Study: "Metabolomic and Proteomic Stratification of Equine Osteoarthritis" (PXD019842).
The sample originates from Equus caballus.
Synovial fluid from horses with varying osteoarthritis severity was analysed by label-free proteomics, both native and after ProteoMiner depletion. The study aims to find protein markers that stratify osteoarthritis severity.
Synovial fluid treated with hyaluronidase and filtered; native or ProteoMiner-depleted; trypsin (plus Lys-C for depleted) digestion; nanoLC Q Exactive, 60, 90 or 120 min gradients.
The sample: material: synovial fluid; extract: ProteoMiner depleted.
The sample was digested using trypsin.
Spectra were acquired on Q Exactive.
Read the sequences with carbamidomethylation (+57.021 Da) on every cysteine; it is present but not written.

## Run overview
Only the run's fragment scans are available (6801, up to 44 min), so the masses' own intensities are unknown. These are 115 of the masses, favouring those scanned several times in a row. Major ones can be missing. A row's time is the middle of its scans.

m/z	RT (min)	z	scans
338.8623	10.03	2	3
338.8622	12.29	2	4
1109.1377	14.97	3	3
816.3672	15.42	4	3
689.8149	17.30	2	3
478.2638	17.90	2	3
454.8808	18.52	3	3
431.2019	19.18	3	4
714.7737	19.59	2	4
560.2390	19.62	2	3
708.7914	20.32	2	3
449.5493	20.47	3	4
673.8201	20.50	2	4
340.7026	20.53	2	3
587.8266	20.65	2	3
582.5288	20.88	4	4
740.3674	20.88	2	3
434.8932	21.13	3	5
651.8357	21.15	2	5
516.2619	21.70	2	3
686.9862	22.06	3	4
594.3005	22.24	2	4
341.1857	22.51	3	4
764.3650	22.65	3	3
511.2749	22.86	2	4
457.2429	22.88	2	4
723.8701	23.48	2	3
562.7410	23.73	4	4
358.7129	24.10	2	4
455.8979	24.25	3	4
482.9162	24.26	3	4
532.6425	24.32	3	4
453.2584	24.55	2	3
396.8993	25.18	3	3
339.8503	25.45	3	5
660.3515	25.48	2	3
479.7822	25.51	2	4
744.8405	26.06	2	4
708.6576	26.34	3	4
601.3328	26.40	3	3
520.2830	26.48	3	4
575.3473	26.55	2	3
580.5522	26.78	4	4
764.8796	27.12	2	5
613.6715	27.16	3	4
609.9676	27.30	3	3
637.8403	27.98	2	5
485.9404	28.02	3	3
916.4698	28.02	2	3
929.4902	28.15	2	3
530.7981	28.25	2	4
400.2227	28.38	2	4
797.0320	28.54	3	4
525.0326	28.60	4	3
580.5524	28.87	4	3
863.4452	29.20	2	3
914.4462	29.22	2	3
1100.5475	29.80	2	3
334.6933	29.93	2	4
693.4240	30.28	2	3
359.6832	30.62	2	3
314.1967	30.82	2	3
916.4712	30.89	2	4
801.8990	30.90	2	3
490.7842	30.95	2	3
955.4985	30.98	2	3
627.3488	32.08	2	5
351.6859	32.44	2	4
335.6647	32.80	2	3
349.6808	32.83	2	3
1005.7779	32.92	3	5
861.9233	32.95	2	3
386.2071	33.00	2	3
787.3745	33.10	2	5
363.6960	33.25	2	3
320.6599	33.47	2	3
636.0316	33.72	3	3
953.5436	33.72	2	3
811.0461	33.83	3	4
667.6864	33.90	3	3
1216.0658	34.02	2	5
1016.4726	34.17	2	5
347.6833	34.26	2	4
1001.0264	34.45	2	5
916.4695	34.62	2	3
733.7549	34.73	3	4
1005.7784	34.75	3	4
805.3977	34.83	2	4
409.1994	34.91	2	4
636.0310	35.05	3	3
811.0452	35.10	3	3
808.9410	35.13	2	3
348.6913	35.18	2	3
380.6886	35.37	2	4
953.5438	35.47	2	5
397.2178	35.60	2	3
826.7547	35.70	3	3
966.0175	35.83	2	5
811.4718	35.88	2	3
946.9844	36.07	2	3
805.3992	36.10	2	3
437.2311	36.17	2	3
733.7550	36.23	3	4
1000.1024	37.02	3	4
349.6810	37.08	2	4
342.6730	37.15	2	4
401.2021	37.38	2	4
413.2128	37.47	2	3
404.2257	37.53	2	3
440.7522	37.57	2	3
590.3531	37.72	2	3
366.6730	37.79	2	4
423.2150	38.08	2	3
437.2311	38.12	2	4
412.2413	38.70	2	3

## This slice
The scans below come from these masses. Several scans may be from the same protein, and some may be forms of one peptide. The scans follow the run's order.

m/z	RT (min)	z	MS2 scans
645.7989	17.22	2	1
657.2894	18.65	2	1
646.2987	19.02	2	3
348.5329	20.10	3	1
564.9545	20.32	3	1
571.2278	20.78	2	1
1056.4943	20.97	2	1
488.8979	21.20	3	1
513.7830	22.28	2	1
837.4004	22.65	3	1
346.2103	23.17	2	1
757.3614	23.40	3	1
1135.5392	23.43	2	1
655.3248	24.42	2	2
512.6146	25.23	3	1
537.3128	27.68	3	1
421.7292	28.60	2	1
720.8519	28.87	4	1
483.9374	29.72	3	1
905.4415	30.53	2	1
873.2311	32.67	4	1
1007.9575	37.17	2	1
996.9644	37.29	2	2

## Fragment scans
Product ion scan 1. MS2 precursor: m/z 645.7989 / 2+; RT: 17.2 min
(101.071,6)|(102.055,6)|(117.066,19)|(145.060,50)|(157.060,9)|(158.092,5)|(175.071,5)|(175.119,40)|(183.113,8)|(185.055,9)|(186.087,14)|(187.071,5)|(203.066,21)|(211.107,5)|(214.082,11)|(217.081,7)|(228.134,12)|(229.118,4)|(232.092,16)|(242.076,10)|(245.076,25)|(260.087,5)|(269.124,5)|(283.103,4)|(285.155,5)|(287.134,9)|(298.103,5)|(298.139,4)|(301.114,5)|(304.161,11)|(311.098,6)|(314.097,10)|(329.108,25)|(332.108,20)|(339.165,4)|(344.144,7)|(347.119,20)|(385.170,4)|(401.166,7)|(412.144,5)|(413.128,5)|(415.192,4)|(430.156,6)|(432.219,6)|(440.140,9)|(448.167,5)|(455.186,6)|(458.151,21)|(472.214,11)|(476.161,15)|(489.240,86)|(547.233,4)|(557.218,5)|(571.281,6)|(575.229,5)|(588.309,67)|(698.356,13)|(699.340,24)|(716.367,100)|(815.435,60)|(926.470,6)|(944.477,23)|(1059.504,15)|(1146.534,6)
Best hit: SGSDEVQVGQER, near certain, 99%
Protein: Complement C3 (C3, A0A9L0RG95)
Annotation: 175.119: y1, 304.161: y2, 432.219: y3, 489.240: y4, 588.309: y5, 716.367: y6, 815.435: y7, 944.477: y8, 1059.504: y9, 1146.534: y10, 145.060: b2, 232.092: b3, 347.119: b4, 476.161: b5, 575.229: b6, 158.092: y1-NH3, 287.134: y2-NH3, 415.192: y3-NH3, 472.214: y4-NH3, 571.281: y5-NH3, 698.356: y6-H2O, 699.340: y6-NH3, 926.470: y8-H2O, 214.082: b3-H2O, 329.108: b4-H2O, 458.151: b5-H2O, 557.218: b6-H2O, 117.066: a2, 448.167: a5, 547.233: a6, 175.071: int(SD-CO), 185.055: int(SD-H2O), 186.087: int(GQ), 203.066: int(SD), 211.107: int(EV-H2O), 217.081: int(DE-CO), 228.134: int(VQ), 229.118: int(EV), 242.076: int(GSD-H2O), 245.076: int(DE), 260.087: int(GSD), 285.155: int(QVG), 314.097: int(SDE-H2O), 332.108: int(SDE), 344.144: int(DEV), 101.071: Q immonium, 102.055: E immonium

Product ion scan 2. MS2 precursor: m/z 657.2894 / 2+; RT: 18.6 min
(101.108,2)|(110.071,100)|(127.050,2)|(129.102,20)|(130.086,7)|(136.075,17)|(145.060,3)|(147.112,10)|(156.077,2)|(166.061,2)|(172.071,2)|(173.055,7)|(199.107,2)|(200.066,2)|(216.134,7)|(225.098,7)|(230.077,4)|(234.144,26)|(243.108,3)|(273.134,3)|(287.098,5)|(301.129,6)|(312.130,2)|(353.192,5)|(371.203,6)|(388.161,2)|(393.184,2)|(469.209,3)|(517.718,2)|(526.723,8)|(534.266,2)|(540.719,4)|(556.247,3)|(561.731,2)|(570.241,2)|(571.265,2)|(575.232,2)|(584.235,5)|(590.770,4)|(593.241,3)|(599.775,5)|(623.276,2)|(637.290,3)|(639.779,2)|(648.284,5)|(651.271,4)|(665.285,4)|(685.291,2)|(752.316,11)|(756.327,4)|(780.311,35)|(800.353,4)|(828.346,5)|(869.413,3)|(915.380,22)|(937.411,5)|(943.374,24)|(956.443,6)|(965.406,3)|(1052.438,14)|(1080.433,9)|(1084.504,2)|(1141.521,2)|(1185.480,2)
Best hit: DGGGASLAEYHSK with a sodium ion in place of a proton (+21.982 Da) (unlocalised), very likely, 90%
Protein: Apolipoprotein A-I (APOA1, A0A9L0RR06)
Annotation: 147.112: y1, 234.144: y2, 371.203: y3, 534.266: y4, 685.291: y5, 756.327: y6, 869.413: y7, 956.443: y8, 1084.504: y10, 1141.521: y11, 571.265: y11++, 599.775: y12++, 173.055: b2, 230.077: b3, 287.098: b4, 780.311: b9, 943.374: b10, 1080.433: b11, 540.719: b11++, 584.235: b12++, 129.102: y1-H2O, 130.086: y1-NH3, 216.134: y2-H2O, 353.192: y3-H2O, 590.770: y12-H2O++, 575.232: b12-H2O++, 145.060: a2, 752.316: a9, 915.380: a10, 1052.438: a11, 648.284: prec-H2O++, 172.071: int(GGG), 225.098: int(HS), 243.108: int(GGGA), 273.134: int(YH-CO), 301.129: int(YH), 388.161: int(YHS), 101.108: K immonium, 110.071: H immonium, 136.075: Y immonium

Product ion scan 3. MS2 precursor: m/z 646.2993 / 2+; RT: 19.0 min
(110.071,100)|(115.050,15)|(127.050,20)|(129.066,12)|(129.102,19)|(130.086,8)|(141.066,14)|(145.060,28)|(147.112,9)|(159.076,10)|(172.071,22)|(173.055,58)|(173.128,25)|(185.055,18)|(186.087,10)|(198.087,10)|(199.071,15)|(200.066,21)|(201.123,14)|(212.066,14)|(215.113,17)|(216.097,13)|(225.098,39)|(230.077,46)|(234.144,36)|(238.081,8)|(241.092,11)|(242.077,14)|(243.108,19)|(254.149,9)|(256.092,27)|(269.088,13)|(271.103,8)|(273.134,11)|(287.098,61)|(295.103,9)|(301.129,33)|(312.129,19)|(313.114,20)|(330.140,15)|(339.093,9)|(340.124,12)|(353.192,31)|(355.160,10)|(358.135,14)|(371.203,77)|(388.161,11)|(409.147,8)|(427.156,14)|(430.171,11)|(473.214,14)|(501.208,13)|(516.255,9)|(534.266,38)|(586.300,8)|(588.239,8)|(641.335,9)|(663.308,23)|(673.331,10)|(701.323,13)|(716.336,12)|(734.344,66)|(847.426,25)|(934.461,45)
Compared with scan 2, the neutral mass is about 21.98 Da lighter. The peaks in common include that scan's b2, b3, b4, y1, y2, y3 and y4. Moved by the same mass: that scan's y5 to 663.308, y6 to 734.344, y7 to 847.426, y8 to 934.461.
Best hit: DGGGASLAEYHSK, near certain, 99%
Protein: Apolipoprotein A-I (APOA1, A0A9L0RR06)
Annotation: 147.112: y1, 234.144: y2, 371.203: y3, 534.266: y4, 663.308: y5, 734.344: y6, 847.426: y7, 934.461: y8, 173.055: b2, 230.077: b3, 287.098: b4, 358.135: b5, 129.102: y1-H2O, 130.086: y1-NH3, 353.192: y3-H2O, 516.255: y4-H2O, 716.336: y6-H2O, 212.066: b3-H2O, 269.088: b4-H2O, 340.124: b5-H2O, 427.156: b6-H2O, 145.060: a2, 330.140: a5, 115.050: int(GG), 129.066: int(GA), 141.066: int(AS-H2O), 159.076: int(AS), 172.071: int(GGG), 173.128: int(SL-CO), 186.087: int(GGA), 198.087: int(GAS-H2O), 201.123: int(SL), 216.097: int(GAS), 225.098: int(HS), 243.108: int(GGGA), 273.134: int(YH-CO), 301.129: int(YH), 388.161: int(YHS), 430.171: int(EYH), 501.208: int(AEYH), 110.071: H immonium

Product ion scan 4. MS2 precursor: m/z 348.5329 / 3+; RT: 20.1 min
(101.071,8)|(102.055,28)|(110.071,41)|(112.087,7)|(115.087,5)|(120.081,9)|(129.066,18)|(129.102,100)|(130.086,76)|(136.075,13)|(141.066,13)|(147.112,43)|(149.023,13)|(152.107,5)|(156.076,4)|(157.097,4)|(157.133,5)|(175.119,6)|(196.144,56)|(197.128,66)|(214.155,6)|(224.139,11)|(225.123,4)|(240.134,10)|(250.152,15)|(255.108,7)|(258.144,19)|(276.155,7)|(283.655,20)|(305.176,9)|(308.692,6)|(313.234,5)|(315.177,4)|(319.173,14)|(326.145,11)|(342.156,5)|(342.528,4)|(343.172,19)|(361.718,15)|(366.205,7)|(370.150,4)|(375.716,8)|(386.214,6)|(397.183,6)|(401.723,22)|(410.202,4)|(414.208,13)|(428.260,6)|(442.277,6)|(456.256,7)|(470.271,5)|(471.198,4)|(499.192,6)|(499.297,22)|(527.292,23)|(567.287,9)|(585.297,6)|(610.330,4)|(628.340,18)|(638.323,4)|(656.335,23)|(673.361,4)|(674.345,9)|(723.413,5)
Best hit: QLADRALEK, near certain, 99%
Protein: Histidine-rich glycoprotein (hrg, A0A915VF08)
Annotation: 147.112: y1, 276.155: y2, 308.692: y5++, 366.205: y6++, 401.723: y7++, 129.102: y1-H2O, 130.086: y1-NH3, 258.144: y2-H2O, 224.139: b2-H2O, 225.123: b2-NH3, 410.202: b4-H2O, 567.287: b5-NH3, 283.655: b5-H2O++, 638.323: b6-NH3, 319.173: b6-H2O++, 375.716: b7-H2O++, 101.071: a1, 214.155: a2, 342.528: prec-H2O+++, 343.172: int(ADR), 414.208: int(ADRA), 456.256: int(LADR), 470.271: int(RALE), 102.055: E immonium, 112.087: R-NH3 immonium

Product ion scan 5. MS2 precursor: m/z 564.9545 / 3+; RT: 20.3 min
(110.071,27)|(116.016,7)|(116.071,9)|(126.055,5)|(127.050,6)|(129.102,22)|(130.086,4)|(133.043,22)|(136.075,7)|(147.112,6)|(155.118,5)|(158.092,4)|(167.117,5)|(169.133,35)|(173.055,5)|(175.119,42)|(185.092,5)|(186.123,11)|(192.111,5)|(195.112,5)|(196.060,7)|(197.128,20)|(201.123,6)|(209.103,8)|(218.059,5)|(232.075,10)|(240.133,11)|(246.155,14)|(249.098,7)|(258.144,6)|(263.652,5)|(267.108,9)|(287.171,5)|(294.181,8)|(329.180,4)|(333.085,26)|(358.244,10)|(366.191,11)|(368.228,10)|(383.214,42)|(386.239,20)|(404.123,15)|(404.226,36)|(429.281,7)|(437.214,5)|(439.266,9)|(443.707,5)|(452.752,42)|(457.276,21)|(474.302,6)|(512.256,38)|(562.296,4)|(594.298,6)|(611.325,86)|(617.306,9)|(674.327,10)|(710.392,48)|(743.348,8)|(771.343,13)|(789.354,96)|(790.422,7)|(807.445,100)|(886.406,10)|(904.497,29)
Best hit: KGTVACGDPPVVEHAR, near certain, 99%
Protein: Aggrecan core protein (ACAN, F7C3C6)
Annotation: 175.119: y1, 246.155: y2, 383.214: y3, 192.111: y3++, 512.256: y4, 611.325: y5, 710.392: y6, 807.445: y7, 404.226: y7++, 904.497: y8, 452.752: y8++, 186.123: b2, 287.171: b3, 386.239: b4, 457.276: b5, 617.306: b6, 674.327: b7, 789.354: b8, 886.406: b9, 443.707: b9++, 158.092: y1-NH3, 366.191: y3-NH3, 594.298: y5-NH3, 790.422: y7-NH3, 368.228: b4-H2O, 439.266: b5-H2O, 771.343: b8-H2O, 358.244: a4, 429.281: a5, 167.117: int(PP-CO), 169.133: int(PV-CO), 173.055: int(GD), 195.112: int(PP), 197.128: int(PV), 201.123: int(TV), 209.103: int(HA), 218.059: int(CG), 232.075: int(AC), 240.133: int(GTV-H2O), 249.098: int(EH-H2O), 258.144: int(GTV), 267.108: int(EH), 294.181: int(PPV), 329.180: int(GTVA), 333.085: int(CGD), 404.123: int(ACGD), 437.214: int(VEHA), 562.296: int(PVVEH), 110.071: H immonium, 133.043: C(cam) immonium

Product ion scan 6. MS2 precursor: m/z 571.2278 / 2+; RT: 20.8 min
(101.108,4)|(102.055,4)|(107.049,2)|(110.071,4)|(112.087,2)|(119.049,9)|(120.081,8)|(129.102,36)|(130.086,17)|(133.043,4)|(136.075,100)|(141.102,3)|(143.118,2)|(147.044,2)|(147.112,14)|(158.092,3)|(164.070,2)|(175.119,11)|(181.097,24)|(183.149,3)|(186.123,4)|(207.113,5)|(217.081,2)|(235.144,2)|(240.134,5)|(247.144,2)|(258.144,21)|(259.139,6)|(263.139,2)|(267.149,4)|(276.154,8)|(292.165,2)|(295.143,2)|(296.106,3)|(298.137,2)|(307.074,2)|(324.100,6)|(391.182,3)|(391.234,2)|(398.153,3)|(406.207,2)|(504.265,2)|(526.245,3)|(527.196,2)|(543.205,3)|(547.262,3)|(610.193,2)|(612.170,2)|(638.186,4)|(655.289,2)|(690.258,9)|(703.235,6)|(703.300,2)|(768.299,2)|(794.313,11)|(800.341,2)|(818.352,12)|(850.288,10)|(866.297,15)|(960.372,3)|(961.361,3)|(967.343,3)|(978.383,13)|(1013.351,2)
Best hit: YCYELDEK plus a sodium ion in place of a proton (+21.982 Da), site not determined, very likely, 90%
Protein: Vitronectin (VTN, F6V881)
Annotation: 147.112: y1, 276.154: y2, 391.182: y3, 504.265: y4, 655.289: y5, 818.352: y6, 978.383: y7, 324.100: b2, 638.186: b4, 866.297: b6, 129.102: y1-H2O, 130.086: y1-NH3, 258.144: y2-H2O, 800.341: y6-H2O, 960.372: y7-H2O, 961.361: y7-NH3, 296.106: a2, 610.193: a4, 543.205: int(YE(na)LD), 101.108: K immonium, 102.055: E immonium, 133.043: C(cam) immonium, 136.075: Y immonium

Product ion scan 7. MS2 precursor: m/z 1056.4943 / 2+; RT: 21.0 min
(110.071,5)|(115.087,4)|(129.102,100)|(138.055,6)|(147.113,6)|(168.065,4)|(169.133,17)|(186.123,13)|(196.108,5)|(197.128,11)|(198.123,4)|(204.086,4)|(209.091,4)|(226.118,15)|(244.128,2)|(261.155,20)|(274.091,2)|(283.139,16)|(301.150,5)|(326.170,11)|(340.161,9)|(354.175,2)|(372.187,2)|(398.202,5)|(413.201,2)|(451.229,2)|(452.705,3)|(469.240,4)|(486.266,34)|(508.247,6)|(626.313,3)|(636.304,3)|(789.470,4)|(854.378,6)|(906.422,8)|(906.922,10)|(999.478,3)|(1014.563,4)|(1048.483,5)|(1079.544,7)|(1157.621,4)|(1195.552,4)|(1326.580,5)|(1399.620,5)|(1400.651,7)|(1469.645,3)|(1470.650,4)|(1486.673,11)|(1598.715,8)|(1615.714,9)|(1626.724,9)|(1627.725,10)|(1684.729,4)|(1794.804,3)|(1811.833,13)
Best hit: DGKPVESGFTTEEVQPQNK, carrying a sodium ion in place of a proton (+21.982 Da) at an undetermined site, very likely, 90%
Protein: Ig mu chain C region (IGHM, A0A9L0S925)
Annotation: 147.113: y1, 261.155: y2, 486.266: y4, 1195.552: y10, 1486.673: y13, 1615.714: y14, 1811.833: y16, 906.422: y16++, 301.150: b3, 398.202: b4, 626.313: b6, 1626.724: b15, 129.102: y1-H2O, 244.128: y2-NH3, 372.187: y3-NH3, 469.240: y4-NH3, 1469.645: y13-NH3, 1794.804: y16-NH3, 283.139: b3-H2O, 326.170: int(PVE), 340.161: int(PQN), 354.175: int(QPQ), 413.201: int(PVES), 906.922: y16++ M+1, 1470.650: y13-NH3 M+1, 1627.725: b15 M+1

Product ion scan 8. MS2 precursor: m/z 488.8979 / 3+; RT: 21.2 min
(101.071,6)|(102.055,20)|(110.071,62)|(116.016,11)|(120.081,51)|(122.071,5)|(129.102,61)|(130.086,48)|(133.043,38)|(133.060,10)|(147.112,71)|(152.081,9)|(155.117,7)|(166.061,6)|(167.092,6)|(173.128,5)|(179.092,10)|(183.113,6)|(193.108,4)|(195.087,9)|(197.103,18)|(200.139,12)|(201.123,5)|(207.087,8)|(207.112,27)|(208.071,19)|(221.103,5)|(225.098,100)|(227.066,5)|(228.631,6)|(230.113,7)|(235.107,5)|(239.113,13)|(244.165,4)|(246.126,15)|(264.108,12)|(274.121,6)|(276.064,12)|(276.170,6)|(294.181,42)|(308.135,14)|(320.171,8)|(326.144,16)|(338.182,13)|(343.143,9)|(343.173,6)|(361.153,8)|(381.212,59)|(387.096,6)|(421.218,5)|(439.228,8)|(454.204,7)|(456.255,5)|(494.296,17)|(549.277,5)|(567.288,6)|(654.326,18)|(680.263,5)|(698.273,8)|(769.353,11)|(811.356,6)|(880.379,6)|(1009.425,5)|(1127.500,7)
Best hit: ISHTQEDCLSFK, near certain, 99%
Protein: a variant or close relative of Complement C3 (C3, A0A9L0RG95)
Annotation: 147.112: y1, 294.181: y2, 381.212: y3, 494.296: y4, 654.326: y5, 769.353: y6, 1127.500: y9, 201.123: b2, 338.182: b3, 439.228: b4, 567.288: b5, 811.356: b7, 129.102: y1-H2O, 130.086: y1-NH3, 276.170: y2-H2O, 880.379: y7-H2O, 1009.425: y8-NH3, 183.113: b2-H2O, 320.171: b3-H2O, 421.218: b4-H2O, 549.277: b5-H2O, 173.128: a2, 197.103: int(SH-CO), 207.087: int(SH-H2O), 207.112: int(SF-CO), 221.103: int(HT-H2O), 225.098: int(SH), 230.113: int(TQ), 235.107: int(SF), 239.113: int(HT), 246.126: int(CL-CO), 274.121: int(CL), 276.064: int(DC), 308.135: int(SHT-H2O), 326.144: int(SHT), 343.143: int(CLS-H2O), 361.153: int(CLS), 454.204: int(SHTQ), 101.071: Q immonium, 102.055: E immonium, 110.071: H immonium, 120.081: F immonium, 133.043: C(cam) immonium

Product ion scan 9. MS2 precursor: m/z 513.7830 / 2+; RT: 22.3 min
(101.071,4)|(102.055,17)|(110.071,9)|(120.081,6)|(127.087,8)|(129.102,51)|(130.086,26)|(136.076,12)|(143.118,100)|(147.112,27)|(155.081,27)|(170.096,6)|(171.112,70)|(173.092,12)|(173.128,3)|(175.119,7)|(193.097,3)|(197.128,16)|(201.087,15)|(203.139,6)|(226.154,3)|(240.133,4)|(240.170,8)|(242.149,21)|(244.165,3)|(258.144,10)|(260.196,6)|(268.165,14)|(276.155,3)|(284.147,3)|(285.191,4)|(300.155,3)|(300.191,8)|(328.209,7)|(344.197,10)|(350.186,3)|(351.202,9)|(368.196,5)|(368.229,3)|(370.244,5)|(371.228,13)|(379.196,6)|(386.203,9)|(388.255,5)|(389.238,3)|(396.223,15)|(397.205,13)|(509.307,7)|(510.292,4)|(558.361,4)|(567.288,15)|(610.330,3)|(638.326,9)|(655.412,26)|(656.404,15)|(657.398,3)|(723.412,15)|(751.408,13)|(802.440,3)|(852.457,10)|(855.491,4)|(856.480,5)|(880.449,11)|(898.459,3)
Best hit: KFSQFLEK, very likely, 95%
Protein: Alpha-1,4 glucan phosphorylase (PYGL, A0A9L0TSV9)
Annotation: 147.112: y1, 276.155: y2, 389.238: y3, 898.459: y7, 638.326: b5, 751.408: b6, 880.449: b7, 129.102: y1-H2O, 130.086: y1-NH3, 258.144: y2-H2O, 371.228: y3-H2O, 610.330: a5, 723.412: a6, 852.457: a7, 101.071: Q immonium, 102.055: E immonium, 120.081: F immonium

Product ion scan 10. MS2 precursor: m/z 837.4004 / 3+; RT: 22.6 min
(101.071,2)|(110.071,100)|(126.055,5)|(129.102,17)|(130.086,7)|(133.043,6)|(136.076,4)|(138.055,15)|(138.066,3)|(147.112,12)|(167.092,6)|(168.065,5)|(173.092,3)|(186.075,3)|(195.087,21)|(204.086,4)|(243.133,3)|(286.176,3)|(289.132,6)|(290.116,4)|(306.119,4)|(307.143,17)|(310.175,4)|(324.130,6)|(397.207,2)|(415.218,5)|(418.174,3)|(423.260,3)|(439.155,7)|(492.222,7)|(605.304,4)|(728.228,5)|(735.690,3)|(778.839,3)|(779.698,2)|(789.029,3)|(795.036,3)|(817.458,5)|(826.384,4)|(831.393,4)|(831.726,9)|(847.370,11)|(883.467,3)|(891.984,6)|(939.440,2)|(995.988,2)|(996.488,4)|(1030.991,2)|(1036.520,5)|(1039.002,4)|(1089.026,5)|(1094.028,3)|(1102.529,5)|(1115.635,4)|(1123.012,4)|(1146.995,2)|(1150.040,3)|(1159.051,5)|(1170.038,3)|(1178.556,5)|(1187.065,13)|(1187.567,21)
Best hit: HGEDCEPAVSRRPSDIVIGQCK, very likely, 90%
Protein: Histidine-rich glycoprotein (hrg, A0A915VF08)
Annotation: 147.112: y1, 307.143: y2, 492.222: y4, 605.304: y5, 817.458: y7, 891.984: y16++, 1036.520: y18++, 1094.028: y19++, 1187.065: y21++, 195.087: b2, 324.130: b3, 439.155: b4, 728.228: b6, 847.370: b15++, 1102.529: b20++, 129.102: y1-H2O, 130.086: y1-NH3, 289.132: y2-H2O, 290.116: y2-NH3, 418.174: y3-NH3, 883.467: y16-NH3++, 1150.040: y20-NH3++, 1178.556: y21-NH3++, 306.119: b3-H2O, 167.092: a2, 831.393: prec-H2O+++, 831.726: prec-NH3+++, 397.207: int(EPAV), 415.218: int(SDIV), 101.071: Q immonium, 110.071: H immonium, 133.043: C(cam) immonium, 1187.567: y21++ M+1

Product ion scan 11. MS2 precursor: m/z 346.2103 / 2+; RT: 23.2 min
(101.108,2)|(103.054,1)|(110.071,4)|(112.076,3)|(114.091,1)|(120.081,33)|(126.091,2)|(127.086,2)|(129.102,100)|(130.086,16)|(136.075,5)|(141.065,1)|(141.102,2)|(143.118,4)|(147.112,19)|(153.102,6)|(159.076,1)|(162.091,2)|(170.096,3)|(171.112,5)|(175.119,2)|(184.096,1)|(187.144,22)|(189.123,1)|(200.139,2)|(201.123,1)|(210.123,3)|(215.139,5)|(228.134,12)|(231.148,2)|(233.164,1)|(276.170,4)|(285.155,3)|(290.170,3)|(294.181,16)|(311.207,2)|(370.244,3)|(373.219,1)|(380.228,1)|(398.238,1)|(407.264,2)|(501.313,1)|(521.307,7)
Best hit: VAGVAFK, very likely, 85% / something else, long shot, 15%
Protein: T-complex protein 1 subunit eta (CCT7, A0A9L0R3C5)
Annotation: 147.112: y1, 294.181: y2, 521.307: y5, 171.112: b2, 228.134: b3, 398.238: b5, 129.102: y1-H2O, 130.086: y1-NH3, 276.170: y2-H2O, 153.102: b2-H2O, 210.123: b3-H2O, 380.228: b5-H2O, 143.118: a2, 200.139: a3, 370.244: a5, 101.108: K immonium, 120.081: F immonium

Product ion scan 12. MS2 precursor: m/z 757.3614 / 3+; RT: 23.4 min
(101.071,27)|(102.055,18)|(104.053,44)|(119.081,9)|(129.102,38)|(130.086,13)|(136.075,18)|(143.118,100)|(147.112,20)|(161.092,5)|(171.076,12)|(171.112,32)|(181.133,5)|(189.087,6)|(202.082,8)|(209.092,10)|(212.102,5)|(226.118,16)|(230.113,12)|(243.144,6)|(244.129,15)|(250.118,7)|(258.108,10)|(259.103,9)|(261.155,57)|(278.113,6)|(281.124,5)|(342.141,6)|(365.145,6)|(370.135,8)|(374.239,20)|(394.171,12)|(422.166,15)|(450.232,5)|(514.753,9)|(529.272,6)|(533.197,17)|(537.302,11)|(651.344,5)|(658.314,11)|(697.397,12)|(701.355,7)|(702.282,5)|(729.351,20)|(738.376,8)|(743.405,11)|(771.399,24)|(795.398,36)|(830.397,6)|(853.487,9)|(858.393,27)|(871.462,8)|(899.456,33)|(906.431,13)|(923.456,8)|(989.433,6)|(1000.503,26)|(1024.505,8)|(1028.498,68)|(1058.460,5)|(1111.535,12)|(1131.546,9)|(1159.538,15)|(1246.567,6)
Best hit: AVSDRELQEMSTQGSNYINK, near certain, 99%
Protein: Clusterin (CLU, Q29482)
Annotation: 147.112: y1, 261.155: y2, 374.239: y3, 537.302: y4, 651.344: y5, 738.376: y6, 795.398: y7, 923.456: y8, 1024.505: y9, 1111.535: y10, 171.112: b2, 529.272: b5, 658.314: b6, 771.399: b7, 899.456: b8, 450.232: b8++, 1028.498: b9, 514.753: b9++, 1159.538: b10, 1246.567: b11, 129.102: y1-H2O, 130.086: y1-NH3, 243.144: y2-H2O, 244.129: y2-NH3, 906.431: y8-NH3, 143.118: a2, 743.405: a7, 871.462: a8, 1000.503: a9, 1131.546: a10, 161.092: int(ST-CO), 171.076: int(ST-H2O), 189.087: int(ST), 202.082: int(SN), 212.102: int(TQ-H2O), 230.113: int(TQ), 250.118: int(NY-CO), 258.108: int(QE), 259.103: int(GSN), 278.113: int(NY), 365.145: int(SNY), 422.166: int(GSNY), 101.071: Q immonium, 102.055: E immonium, 104.053: M immonium, 136.075: Y immonium

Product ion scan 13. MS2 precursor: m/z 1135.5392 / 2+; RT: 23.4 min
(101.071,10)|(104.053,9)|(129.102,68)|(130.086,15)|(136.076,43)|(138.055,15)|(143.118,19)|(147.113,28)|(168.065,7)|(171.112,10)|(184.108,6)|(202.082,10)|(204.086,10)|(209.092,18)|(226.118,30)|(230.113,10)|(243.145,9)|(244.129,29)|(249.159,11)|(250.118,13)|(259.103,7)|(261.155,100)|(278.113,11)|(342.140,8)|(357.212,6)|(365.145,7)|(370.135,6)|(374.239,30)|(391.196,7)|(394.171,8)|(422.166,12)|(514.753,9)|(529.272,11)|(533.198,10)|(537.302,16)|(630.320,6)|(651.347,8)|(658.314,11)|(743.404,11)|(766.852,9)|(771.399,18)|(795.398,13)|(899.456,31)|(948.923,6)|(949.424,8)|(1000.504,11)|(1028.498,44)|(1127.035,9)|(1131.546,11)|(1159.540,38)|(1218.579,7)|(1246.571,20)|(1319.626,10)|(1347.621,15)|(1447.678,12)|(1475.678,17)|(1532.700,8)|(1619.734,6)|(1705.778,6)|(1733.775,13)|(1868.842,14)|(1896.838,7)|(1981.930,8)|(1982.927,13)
The same neutral mass as scan 12, at another charge and at about the same time. Shared peaks include scan 12's b10, b11, y1, y2, y3, y4, y5 and y7.
Best hit: AVSDRELQEMSTQGSNYINK, near certain, 99%
Protein: Clusterin (CLU, Q29482)
Annotation: 147.113: y1, 261.155: y2, 374.239: y3, 537.302: y4, 651.347: y5, 795.398: y7, 171.112: b2, 529.272: b5, 658.314: b6, 771.399: b7, 899.456: b8, 1028.498: b9, 1159.540: b10, 1246.571: b11, 1347.621: b12, 1475.678: b13, 1532.700: b14, 766.852: b14++, 1619.734: b15, 1733.775: b16, 1896.838: b17, 948.923: b17++, 129.102: y1-H2O, 130.086: y1-NH3, 243.145: y2-H2O, 244.129: y2-NH3, 357.212: y3-NH3, 143.118: a2, 630.320: a6, 743.404: a7, 1000.504: a9, 1131.546: a10, 1218.579: a11, 1319.626: a12, 1447.678: a13, 1705.778: a16, 1868.842: a17, 1127.035: prec-NH3++, 202.082: int(SN), 230.113: int(TQ), 250.118: int(NY-CO), 259.103: int(GSN), 278.113: int(NY), 365.145: int(SNY), 391.196: int(NYI), 422.166: int(GSNY), 101.071: Q immonium, 104.053: M immonium, 136.076: Y immonium, 949.424: b17++ M+1

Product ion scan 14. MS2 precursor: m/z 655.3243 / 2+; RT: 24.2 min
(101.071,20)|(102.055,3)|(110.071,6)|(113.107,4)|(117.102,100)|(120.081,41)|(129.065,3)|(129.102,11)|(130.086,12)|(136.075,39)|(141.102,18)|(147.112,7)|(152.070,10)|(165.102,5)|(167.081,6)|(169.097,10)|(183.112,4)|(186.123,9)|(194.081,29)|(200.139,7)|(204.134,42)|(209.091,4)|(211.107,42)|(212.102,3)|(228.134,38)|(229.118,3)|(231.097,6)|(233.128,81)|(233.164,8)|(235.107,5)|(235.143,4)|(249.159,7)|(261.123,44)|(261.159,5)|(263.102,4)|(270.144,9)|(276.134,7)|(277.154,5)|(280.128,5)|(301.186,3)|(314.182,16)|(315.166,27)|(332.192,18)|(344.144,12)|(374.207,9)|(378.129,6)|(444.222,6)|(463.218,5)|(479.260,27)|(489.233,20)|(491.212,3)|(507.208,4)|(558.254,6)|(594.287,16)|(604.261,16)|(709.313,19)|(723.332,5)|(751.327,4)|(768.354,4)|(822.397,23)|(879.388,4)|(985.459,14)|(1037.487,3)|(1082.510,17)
Best hit: no confident match

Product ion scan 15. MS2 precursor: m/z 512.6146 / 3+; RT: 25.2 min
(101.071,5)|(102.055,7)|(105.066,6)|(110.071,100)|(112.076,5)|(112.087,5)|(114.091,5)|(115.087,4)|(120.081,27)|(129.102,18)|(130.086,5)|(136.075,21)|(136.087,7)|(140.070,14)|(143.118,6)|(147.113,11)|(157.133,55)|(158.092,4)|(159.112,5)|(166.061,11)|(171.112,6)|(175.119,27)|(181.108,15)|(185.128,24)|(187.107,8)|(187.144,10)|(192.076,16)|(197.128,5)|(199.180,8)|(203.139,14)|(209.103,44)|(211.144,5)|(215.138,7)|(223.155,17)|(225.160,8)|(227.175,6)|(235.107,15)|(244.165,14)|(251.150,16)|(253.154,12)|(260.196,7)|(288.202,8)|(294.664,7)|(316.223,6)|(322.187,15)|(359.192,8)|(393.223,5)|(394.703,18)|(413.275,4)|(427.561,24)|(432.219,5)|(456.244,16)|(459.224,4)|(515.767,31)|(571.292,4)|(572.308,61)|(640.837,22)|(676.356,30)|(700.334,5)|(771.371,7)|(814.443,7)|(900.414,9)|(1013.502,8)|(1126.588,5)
Best hit: ALAHLLEAERQER, near certain, 99%
Protein: Proprotein convertase subtilisin/kexin type 1 inhibitor (PCSK1N, A0A3Q2HJY4)
Annotation: 175.119: y1, 432.219: y3, 294.664: y4++, 394.703: y6++, 459.224: y7++, 515.767: y8++, 572.308: y9++, 640.837: y10++, 427.561: y10+++, 676.356: y11++, 185.128: b2, 393.223: b4, 158.092: y1-NH3, 571.292: y4-NH3, 700.334: y5-NH3, 771.371: y6-NH3, 900.414: y7-NH3, 1013.502: y8-NH3, 1126.588: y9-NH3, 157.133: a2, 181.108: int(AH-CO), 199.180: int(LL-CO), 209.103: int(AH), 223.155: int(HL-CO), 227.175: int(LL), 251.150: int(HL), 322.187: int(LAH), 101.071: Q immonium, 102.055: E immonium, 110.071: H immonium, 112.087: R-NH3 immonium

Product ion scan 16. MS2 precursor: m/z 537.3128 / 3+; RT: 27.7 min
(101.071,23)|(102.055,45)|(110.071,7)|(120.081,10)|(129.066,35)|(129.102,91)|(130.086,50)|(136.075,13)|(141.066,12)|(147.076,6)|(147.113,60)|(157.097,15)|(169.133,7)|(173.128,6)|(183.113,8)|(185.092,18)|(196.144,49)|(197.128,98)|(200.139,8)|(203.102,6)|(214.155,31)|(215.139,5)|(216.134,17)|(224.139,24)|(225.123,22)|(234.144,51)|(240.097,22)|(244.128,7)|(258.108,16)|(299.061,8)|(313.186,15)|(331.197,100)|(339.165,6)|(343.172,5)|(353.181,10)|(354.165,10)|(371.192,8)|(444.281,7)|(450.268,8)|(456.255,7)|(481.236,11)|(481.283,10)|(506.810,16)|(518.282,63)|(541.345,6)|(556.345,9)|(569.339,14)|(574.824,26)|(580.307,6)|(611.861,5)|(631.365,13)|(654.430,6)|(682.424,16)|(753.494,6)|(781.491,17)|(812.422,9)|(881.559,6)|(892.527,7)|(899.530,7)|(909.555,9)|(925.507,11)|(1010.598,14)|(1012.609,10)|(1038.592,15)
Best hit: QLEQVIARDLLPSK, near certain, 99%
Protein: Fibrinogen alpha chain (FGA, A0A3Q2HTG2)
Annotation: 147.113: y1, 234.144: y2, 331.197: y3, 444.281: y4, 899.530: y8, 450.268: y8++, 1012.609: y9, 506.810: y9++, 556.345: y10++, 371.192: b3, 129.102: y1-H2O, 130.086: y1-NH3, 216.134: y2-H2O, 313.186: y3-H2O, 157.097: y3-H2O++, 611.861: y11-NH3++, 224.139: b2-H2O, 225.123: b2-NH3, 353.181: b3-H2O, 354.165: b3-NH3, 481.236: b4-H2O, 580.307: b5-H2O, 518.282: b9-H2O++, 574.824: b10-H2O++, 631.365: b11-H2O++, 101.071: a1, 214.155: a2, 185.092: int(PS), 240.097: int(EQ-H2O), 258.108: int(EQ), 343.172: int(ARD), 456.255: int(IARD), 102.055: E immonium

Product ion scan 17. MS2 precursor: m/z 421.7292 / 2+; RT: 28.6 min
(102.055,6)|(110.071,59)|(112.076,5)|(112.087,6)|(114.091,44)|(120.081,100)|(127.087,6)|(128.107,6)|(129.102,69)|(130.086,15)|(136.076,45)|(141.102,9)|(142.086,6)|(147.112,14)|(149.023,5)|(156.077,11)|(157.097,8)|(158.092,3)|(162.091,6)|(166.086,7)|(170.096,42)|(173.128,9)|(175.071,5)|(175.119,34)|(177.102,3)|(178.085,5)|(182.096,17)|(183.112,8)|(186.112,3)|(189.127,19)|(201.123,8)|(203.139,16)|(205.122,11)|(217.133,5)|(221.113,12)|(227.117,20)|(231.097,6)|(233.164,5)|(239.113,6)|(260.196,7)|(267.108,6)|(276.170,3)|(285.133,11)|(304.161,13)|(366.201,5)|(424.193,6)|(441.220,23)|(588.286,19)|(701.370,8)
Best hit: unassigned

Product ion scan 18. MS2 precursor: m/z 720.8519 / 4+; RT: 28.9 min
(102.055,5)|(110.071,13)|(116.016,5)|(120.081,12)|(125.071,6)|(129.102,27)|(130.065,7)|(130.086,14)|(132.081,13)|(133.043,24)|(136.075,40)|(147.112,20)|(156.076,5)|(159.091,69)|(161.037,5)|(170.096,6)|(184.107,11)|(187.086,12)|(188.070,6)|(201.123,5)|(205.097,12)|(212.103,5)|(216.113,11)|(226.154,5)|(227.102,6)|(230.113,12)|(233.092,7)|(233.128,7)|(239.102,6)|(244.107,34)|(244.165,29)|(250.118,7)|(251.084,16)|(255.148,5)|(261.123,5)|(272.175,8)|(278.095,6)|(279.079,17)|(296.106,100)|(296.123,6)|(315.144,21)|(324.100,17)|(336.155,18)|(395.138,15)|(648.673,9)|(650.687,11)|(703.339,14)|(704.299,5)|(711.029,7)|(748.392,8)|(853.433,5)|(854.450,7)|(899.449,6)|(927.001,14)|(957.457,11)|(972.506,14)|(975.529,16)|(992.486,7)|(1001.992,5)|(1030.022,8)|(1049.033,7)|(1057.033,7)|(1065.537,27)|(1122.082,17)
Best hit: CYAGWLADGSLRYPIVTPRPACGGDK, very likely, 90%
Protein: Aggrecan core protein (ACAN, F7C3C6)
Annotation: 147.112: y1, 704.299: y7, 957.457: y9, 972.506: y18++, 648.673: y18+++, 1030.022: y19++, 1065.537: y20++, 1122.082: y21++, 748.392: y21+++, 324.100: b2, 395.138: b3, 129.102: y1-H2O, 130.086: y1-NH3, 1057.033: y20-NH3++, 1001.992: b18-H2O++, 133.043: a1, 296.106: a2, 201.123: int(SL), 216.113: int(GW-CO), 233.128: int(YP-CO), 244.107: int(GW), 261.123: int(YP), 315.144: int(AGW), 136.075: Y immonium, 159.091: W immonium

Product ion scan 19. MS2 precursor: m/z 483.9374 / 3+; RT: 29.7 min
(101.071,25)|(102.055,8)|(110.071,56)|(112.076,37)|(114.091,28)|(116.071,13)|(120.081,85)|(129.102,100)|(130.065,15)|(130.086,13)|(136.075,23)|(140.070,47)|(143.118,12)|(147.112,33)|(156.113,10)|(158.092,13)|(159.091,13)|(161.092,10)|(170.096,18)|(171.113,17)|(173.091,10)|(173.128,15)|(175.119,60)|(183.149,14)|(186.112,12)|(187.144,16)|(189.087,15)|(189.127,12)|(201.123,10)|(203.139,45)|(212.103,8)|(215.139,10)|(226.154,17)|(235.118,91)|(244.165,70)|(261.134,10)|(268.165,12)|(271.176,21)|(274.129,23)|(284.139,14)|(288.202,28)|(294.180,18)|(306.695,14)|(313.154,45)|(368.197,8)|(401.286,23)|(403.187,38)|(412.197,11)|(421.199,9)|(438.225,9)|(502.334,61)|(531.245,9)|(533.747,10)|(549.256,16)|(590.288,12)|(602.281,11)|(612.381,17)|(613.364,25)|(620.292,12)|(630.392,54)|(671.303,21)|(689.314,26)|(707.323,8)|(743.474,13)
Best hit: HPWQASLQTLLR, near certain, 99%
Protein: Factor VII-activating protease (HABP2, A0A5F5PJC3)
Annotation: 175.119: y1, 288.202: y2, 401.286: y3, 502.334: y4, 630.392: y5, 743.474: y6, 235.118: b2, 421.199: b3, 549.256: b4, 620.292: b5, 707.323: b6, 158.092: y1-NH3, 271.176: y2-NH3, 612.381: y5-H2O, 613.364: y5-NH3, 306.695: y5-H2O++, 403.187: b3-H2O, 531.245: b4-H2O, 602.281: b5-H2O, 689.314: b6-H2O, 412.197: int(PWQ), 101.071: Q immonium, 110.071: H immonium, 159.091: W immonium

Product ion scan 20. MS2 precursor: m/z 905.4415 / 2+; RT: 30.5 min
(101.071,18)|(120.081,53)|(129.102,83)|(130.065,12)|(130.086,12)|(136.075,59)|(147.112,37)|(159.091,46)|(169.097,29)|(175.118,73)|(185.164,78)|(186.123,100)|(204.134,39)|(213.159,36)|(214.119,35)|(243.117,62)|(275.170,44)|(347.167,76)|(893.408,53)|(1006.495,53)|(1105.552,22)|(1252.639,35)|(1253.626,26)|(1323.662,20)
Best hit: NVDGTAFVIFGVQDGDR, near certain, 99%
Protein: Complement C3 (C3, A0A9L0RG95)
Annotation: 175.118: y1, 347.167: y3, 893.408: y8, 1006.495: y9, 1105.552: y10, 1252.639: y11, 1323.662: y12, 214.119: b2, 186.123: a2, 185.164: int(VI-CO), 213.159: int(VI), 101.071: Q immonium, 120.081: F immonium

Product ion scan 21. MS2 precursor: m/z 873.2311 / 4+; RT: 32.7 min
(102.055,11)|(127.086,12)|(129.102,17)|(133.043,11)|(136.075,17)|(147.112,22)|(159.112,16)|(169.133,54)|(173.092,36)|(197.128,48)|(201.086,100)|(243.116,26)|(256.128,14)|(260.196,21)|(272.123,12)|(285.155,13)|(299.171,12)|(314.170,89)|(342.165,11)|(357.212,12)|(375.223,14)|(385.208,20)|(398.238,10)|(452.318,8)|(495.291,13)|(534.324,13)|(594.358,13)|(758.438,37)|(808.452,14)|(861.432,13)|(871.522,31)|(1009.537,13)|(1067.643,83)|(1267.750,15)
Best hit: AELAPDGQGATLRIPITCTASVSLPVIGQVVDLK, very likely, 90%
Protein: BPI fold containing family A member 2 (BPIFA2, F7DU87)
Annotation: 147.112: y1, 260.196: y2, 375.223: y3, 758.438: y7, 871.522: y8, 1067.643: y10, 534.324: y10++, 1267.750: y12, 201.086: b2, 314.170: b3, 385.208: b4, 129.102: y1-H2O, 357.212: y3-H2O, 173.092: a2, 169.133: int(PV-CO), 197.128: int(PV), 285.155: int(GQV), 299.171: int(IGQ), 398.238: int(VIGQ), 495.291: int(PVIGQ), 594.358: int(PVIGQV), 102.055: E immonium, 133.043: C(cam) immonium

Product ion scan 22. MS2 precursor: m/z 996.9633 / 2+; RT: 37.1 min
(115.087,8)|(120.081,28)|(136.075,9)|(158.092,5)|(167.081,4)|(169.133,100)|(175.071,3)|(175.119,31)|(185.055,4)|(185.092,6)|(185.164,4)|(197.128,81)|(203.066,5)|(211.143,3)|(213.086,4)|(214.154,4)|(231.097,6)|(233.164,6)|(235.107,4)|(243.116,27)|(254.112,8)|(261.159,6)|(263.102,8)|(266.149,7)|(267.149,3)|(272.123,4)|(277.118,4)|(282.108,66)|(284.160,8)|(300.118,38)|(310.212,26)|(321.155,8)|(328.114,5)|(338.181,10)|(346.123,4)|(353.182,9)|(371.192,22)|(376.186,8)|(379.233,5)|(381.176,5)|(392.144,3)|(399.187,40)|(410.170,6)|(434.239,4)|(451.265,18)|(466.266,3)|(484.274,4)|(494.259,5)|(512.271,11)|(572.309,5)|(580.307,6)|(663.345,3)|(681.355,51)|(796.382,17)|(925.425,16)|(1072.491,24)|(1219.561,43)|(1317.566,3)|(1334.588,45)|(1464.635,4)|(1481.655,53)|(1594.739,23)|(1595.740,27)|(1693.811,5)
Best hit: DSPVLFDFFEDTELYR, near certain, 99%
Protein: Histidine-rich glycoprotein (hrg, A0A915VF08)
Annotation: 175.119: y1, 338.181: y2, 451.265: y3, 580.307: y4, 681.355: y5, 796.382: y6, 925.425: y7, 1072.491: y8, 1219.561: y9, 1334.588: y10, 1481.655: y11, 1594.739: y12, 1693.811: y13, 203.066: b2, 300.118: b3, 399.187: b4, 512.271: b5, 158.092: y1-NH3, 321.155: y2-NH3, 434.239: y3-NH3, 663.345: y5-H2O, 1317.566: y10-NH3, 1464.635: y11-NH3, 185.055: b2-H2O, 282.108: b3-H2O, 381.176: b4-H2O, 494.259: b5-H2O, 175.071: a2, 272.123: a3, 371.192: a4, 484.274: a5, 167.081: int(SP-H2O), 169.133: int(PV-CO), 185.092: int(SP), 197.128: int(PV), 213.086: int(TE-H2O), 231.097: int(TE), 233.164: int(LF-CO), 235.107: int(FD-CO), 261.159: int(LF), 263.102: int(FD), 266.149: int(SPV-H2O), 277.118: int(FE), 284.160: int(SPV), 310.212: int(PVL), 328.114: int(EDT-H2O), 346.123: int(EDT), 376.186: int(LFD), 392.144: int(FED), 410.170: int(FDF), 572.309: int(PVLFD), 120.081: F immonium, 136.075: Y immonium, 1595.740: y12 M+1

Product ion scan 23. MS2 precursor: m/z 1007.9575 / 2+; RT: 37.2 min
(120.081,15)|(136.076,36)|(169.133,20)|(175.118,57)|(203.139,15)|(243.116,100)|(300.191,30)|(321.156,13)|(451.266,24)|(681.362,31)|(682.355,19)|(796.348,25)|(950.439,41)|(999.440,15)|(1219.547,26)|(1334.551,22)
Best hit: DSPVLFDFFEDTELYR plus a sodium ion in place of a proton (+21.982 Da), site not determined, toss-up, 40% / something else, toss-up, 60%
Protein: Histidine-rich glycoprotein (hrg, A0A915VF08), if the peptide is right
Annotation: 175.118: y1, 451.266: y3, 681.362: y5, 796.348: b7, 1334.551: b11, 321.156: y2-NH3, 999.440: prec-NH3++, 120.081: F immonium, 136.076: Y immonium

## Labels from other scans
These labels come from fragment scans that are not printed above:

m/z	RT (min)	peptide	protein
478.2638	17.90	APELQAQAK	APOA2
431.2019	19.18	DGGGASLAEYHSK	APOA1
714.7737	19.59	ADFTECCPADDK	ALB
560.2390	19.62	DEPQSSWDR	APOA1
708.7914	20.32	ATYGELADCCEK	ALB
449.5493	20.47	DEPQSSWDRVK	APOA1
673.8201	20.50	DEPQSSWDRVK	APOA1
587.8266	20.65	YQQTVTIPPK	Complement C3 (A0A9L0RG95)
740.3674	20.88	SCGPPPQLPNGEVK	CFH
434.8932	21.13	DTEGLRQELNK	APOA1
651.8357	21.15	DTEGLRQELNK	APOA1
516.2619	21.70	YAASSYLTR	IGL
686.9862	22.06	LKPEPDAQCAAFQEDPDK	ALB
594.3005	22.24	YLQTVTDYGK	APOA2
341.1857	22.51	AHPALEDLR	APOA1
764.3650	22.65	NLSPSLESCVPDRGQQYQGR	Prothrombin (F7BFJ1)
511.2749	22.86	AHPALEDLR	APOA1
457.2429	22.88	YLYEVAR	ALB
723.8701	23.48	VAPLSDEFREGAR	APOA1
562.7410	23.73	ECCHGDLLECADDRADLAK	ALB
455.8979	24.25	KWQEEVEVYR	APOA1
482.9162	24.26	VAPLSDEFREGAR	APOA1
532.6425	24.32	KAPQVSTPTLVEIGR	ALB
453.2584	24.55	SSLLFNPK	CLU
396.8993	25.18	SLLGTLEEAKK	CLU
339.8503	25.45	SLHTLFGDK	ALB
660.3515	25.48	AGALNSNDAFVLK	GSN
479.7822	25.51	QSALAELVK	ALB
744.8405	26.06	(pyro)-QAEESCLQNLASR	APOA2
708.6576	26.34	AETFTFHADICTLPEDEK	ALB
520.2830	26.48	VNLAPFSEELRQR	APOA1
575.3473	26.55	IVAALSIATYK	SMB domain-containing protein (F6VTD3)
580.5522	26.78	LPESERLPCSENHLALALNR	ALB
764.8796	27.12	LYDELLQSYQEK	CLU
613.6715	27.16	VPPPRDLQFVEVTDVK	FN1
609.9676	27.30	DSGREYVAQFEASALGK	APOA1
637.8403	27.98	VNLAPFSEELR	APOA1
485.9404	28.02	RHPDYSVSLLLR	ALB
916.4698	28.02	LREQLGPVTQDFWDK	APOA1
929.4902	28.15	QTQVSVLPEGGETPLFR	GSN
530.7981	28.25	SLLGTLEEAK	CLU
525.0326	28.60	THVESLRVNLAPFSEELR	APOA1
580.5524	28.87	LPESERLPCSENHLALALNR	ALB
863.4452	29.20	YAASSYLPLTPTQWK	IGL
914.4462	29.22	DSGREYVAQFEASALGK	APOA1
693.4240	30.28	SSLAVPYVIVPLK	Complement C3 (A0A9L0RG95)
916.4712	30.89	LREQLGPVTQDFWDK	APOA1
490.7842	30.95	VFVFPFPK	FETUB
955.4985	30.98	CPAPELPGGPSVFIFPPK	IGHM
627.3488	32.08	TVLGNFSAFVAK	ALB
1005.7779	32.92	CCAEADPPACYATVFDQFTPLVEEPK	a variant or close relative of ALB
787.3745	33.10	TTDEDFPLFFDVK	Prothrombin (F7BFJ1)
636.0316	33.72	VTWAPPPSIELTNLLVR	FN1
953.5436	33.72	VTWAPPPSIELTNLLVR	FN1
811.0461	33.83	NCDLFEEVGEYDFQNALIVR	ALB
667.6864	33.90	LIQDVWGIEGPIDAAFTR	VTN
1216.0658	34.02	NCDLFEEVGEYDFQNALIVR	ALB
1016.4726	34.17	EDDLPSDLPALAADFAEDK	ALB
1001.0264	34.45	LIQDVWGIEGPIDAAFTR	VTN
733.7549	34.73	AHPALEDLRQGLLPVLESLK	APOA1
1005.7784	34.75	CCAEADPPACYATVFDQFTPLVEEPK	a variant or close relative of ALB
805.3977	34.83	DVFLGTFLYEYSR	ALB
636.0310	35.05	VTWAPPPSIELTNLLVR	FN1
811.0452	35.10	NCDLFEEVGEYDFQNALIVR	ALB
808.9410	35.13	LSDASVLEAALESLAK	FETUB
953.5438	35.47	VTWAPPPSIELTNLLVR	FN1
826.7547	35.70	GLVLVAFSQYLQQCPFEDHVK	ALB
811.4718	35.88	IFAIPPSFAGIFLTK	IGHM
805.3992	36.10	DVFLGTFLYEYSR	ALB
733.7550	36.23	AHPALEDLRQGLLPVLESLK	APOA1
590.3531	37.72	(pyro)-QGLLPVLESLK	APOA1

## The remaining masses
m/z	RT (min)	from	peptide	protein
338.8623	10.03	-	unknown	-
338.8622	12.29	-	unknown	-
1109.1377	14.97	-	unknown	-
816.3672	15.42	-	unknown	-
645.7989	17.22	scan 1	SGSDEVQVGQER	Complement C3 (A0A9L0RG95)
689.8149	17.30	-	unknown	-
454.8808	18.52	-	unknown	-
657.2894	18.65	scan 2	DGGGASLAEYHSK plus a sodium ion in place of a proton (+21.982 Da), site not determined	APOA1
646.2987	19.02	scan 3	DGGGASLAEYHSK	APOA1
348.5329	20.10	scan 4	QLADRALEK	hrg
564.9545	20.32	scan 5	KGTVACGDPPVVEHAR	ACAN
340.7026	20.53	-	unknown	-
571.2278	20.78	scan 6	YCYELDEK, carrying a sodium ion in place of a proton (+21.982 Da) at an undetermined site	VTN
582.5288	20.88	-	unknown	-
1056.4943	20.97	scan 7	DGKPVESGFTTEEVQPQNK + a sodium ion in place of a proton (+21.982 Da) (site open)	IGHM
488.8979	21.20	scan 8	ISHTQEDCLSFK	a variant or close relative of Complement C3 (A0A9L0RG95)
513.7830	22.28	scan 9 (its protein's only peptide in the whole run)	KFSQFLEK	PYGL (rests on one peptide)
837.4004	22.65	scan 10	HGEDCEPAVSRRPSDIVIGQCK	hrg
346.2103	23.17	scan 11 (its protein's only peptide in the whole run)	VAGVAFK	CCT7 (rests on one peptide)
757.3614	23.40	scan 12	AVSDRELQEMSTQGSNYINK	CLU
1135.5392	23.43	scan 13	AVSDRELQEMSTQGSNYINK	CLU
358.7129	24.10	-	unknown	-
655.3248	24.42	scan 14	unknown	-
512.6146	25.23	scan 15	ALAHLLEAERQER	PCSK1N
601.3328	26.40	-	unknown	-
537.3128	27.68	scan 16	QLEQVIARDLLPSK	FGA
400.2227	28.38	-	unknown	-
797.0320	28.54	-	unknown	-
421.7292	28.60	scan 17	unknown	-
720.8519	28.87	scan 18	CYAGWLADGSLRYPIVTPRPACGGDK	ACAN
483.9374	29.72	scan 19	HPWQASLQTLLR	HABP2
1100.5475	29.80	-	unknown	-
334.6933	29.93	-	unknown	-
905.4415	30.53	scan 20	NVDGTAFVIFGVQDGDR	Complement C3 (A0A9L0RG95)
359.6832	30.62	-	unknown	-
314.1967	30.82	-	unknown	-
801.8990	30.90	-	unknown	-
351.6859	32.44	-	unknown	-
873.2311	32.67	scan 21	AELAPDGQGATLRIPITCTASVSLPVIGQVVDLK	BPIFA2
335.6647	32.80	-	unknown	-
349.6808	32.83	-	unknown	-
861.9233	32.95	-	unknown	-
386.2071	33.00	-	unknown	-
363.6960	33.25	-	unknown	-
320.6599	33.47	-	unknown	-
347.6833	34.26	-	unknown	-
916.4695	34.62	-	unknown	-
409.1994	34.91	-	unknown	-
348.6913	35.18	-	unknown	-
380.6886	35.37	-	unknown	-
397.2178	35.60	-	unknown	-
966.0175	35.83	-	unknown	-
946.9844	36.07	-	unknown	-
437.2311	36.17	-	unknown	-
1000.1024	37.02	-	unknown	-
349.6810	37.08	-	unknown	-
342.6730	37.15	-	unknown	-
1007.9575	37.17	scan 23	DSPVLFDFFEDTELYR, carrying a sodium ion in place of a proton (+21.982 Da) at an undetermined site (only a guess)	hrg, if the peptide is right
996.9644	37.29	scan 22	DSPVLFDFFEDTELYR	hrg
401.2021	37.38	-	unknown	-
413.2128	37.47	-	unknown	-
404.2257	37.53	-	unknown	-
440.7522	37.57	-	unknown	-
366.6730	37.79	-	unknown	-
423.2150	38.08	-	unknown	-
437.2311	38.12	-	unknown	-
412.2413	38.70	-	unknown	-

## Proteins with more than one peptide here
- Scans 1, 8 and 20: 3 peptides of Complement C3 (C3, A0A9L0RG95) or of its close relatives.
- Scans 4, 10 and 22: 3 peptides of Histidine-rich glycoprotein (hrg, A0A915VF08). These scans cover residues 88-109 and 143-167 of its 509 residues. Scan 23 may belong here too.
- Scans 5 and 18: 2 peptides of Aggrecan core protein (ACAN, F7C3C6). These scans cover residues 628-653 and 2577-2592 of its 2665 residues.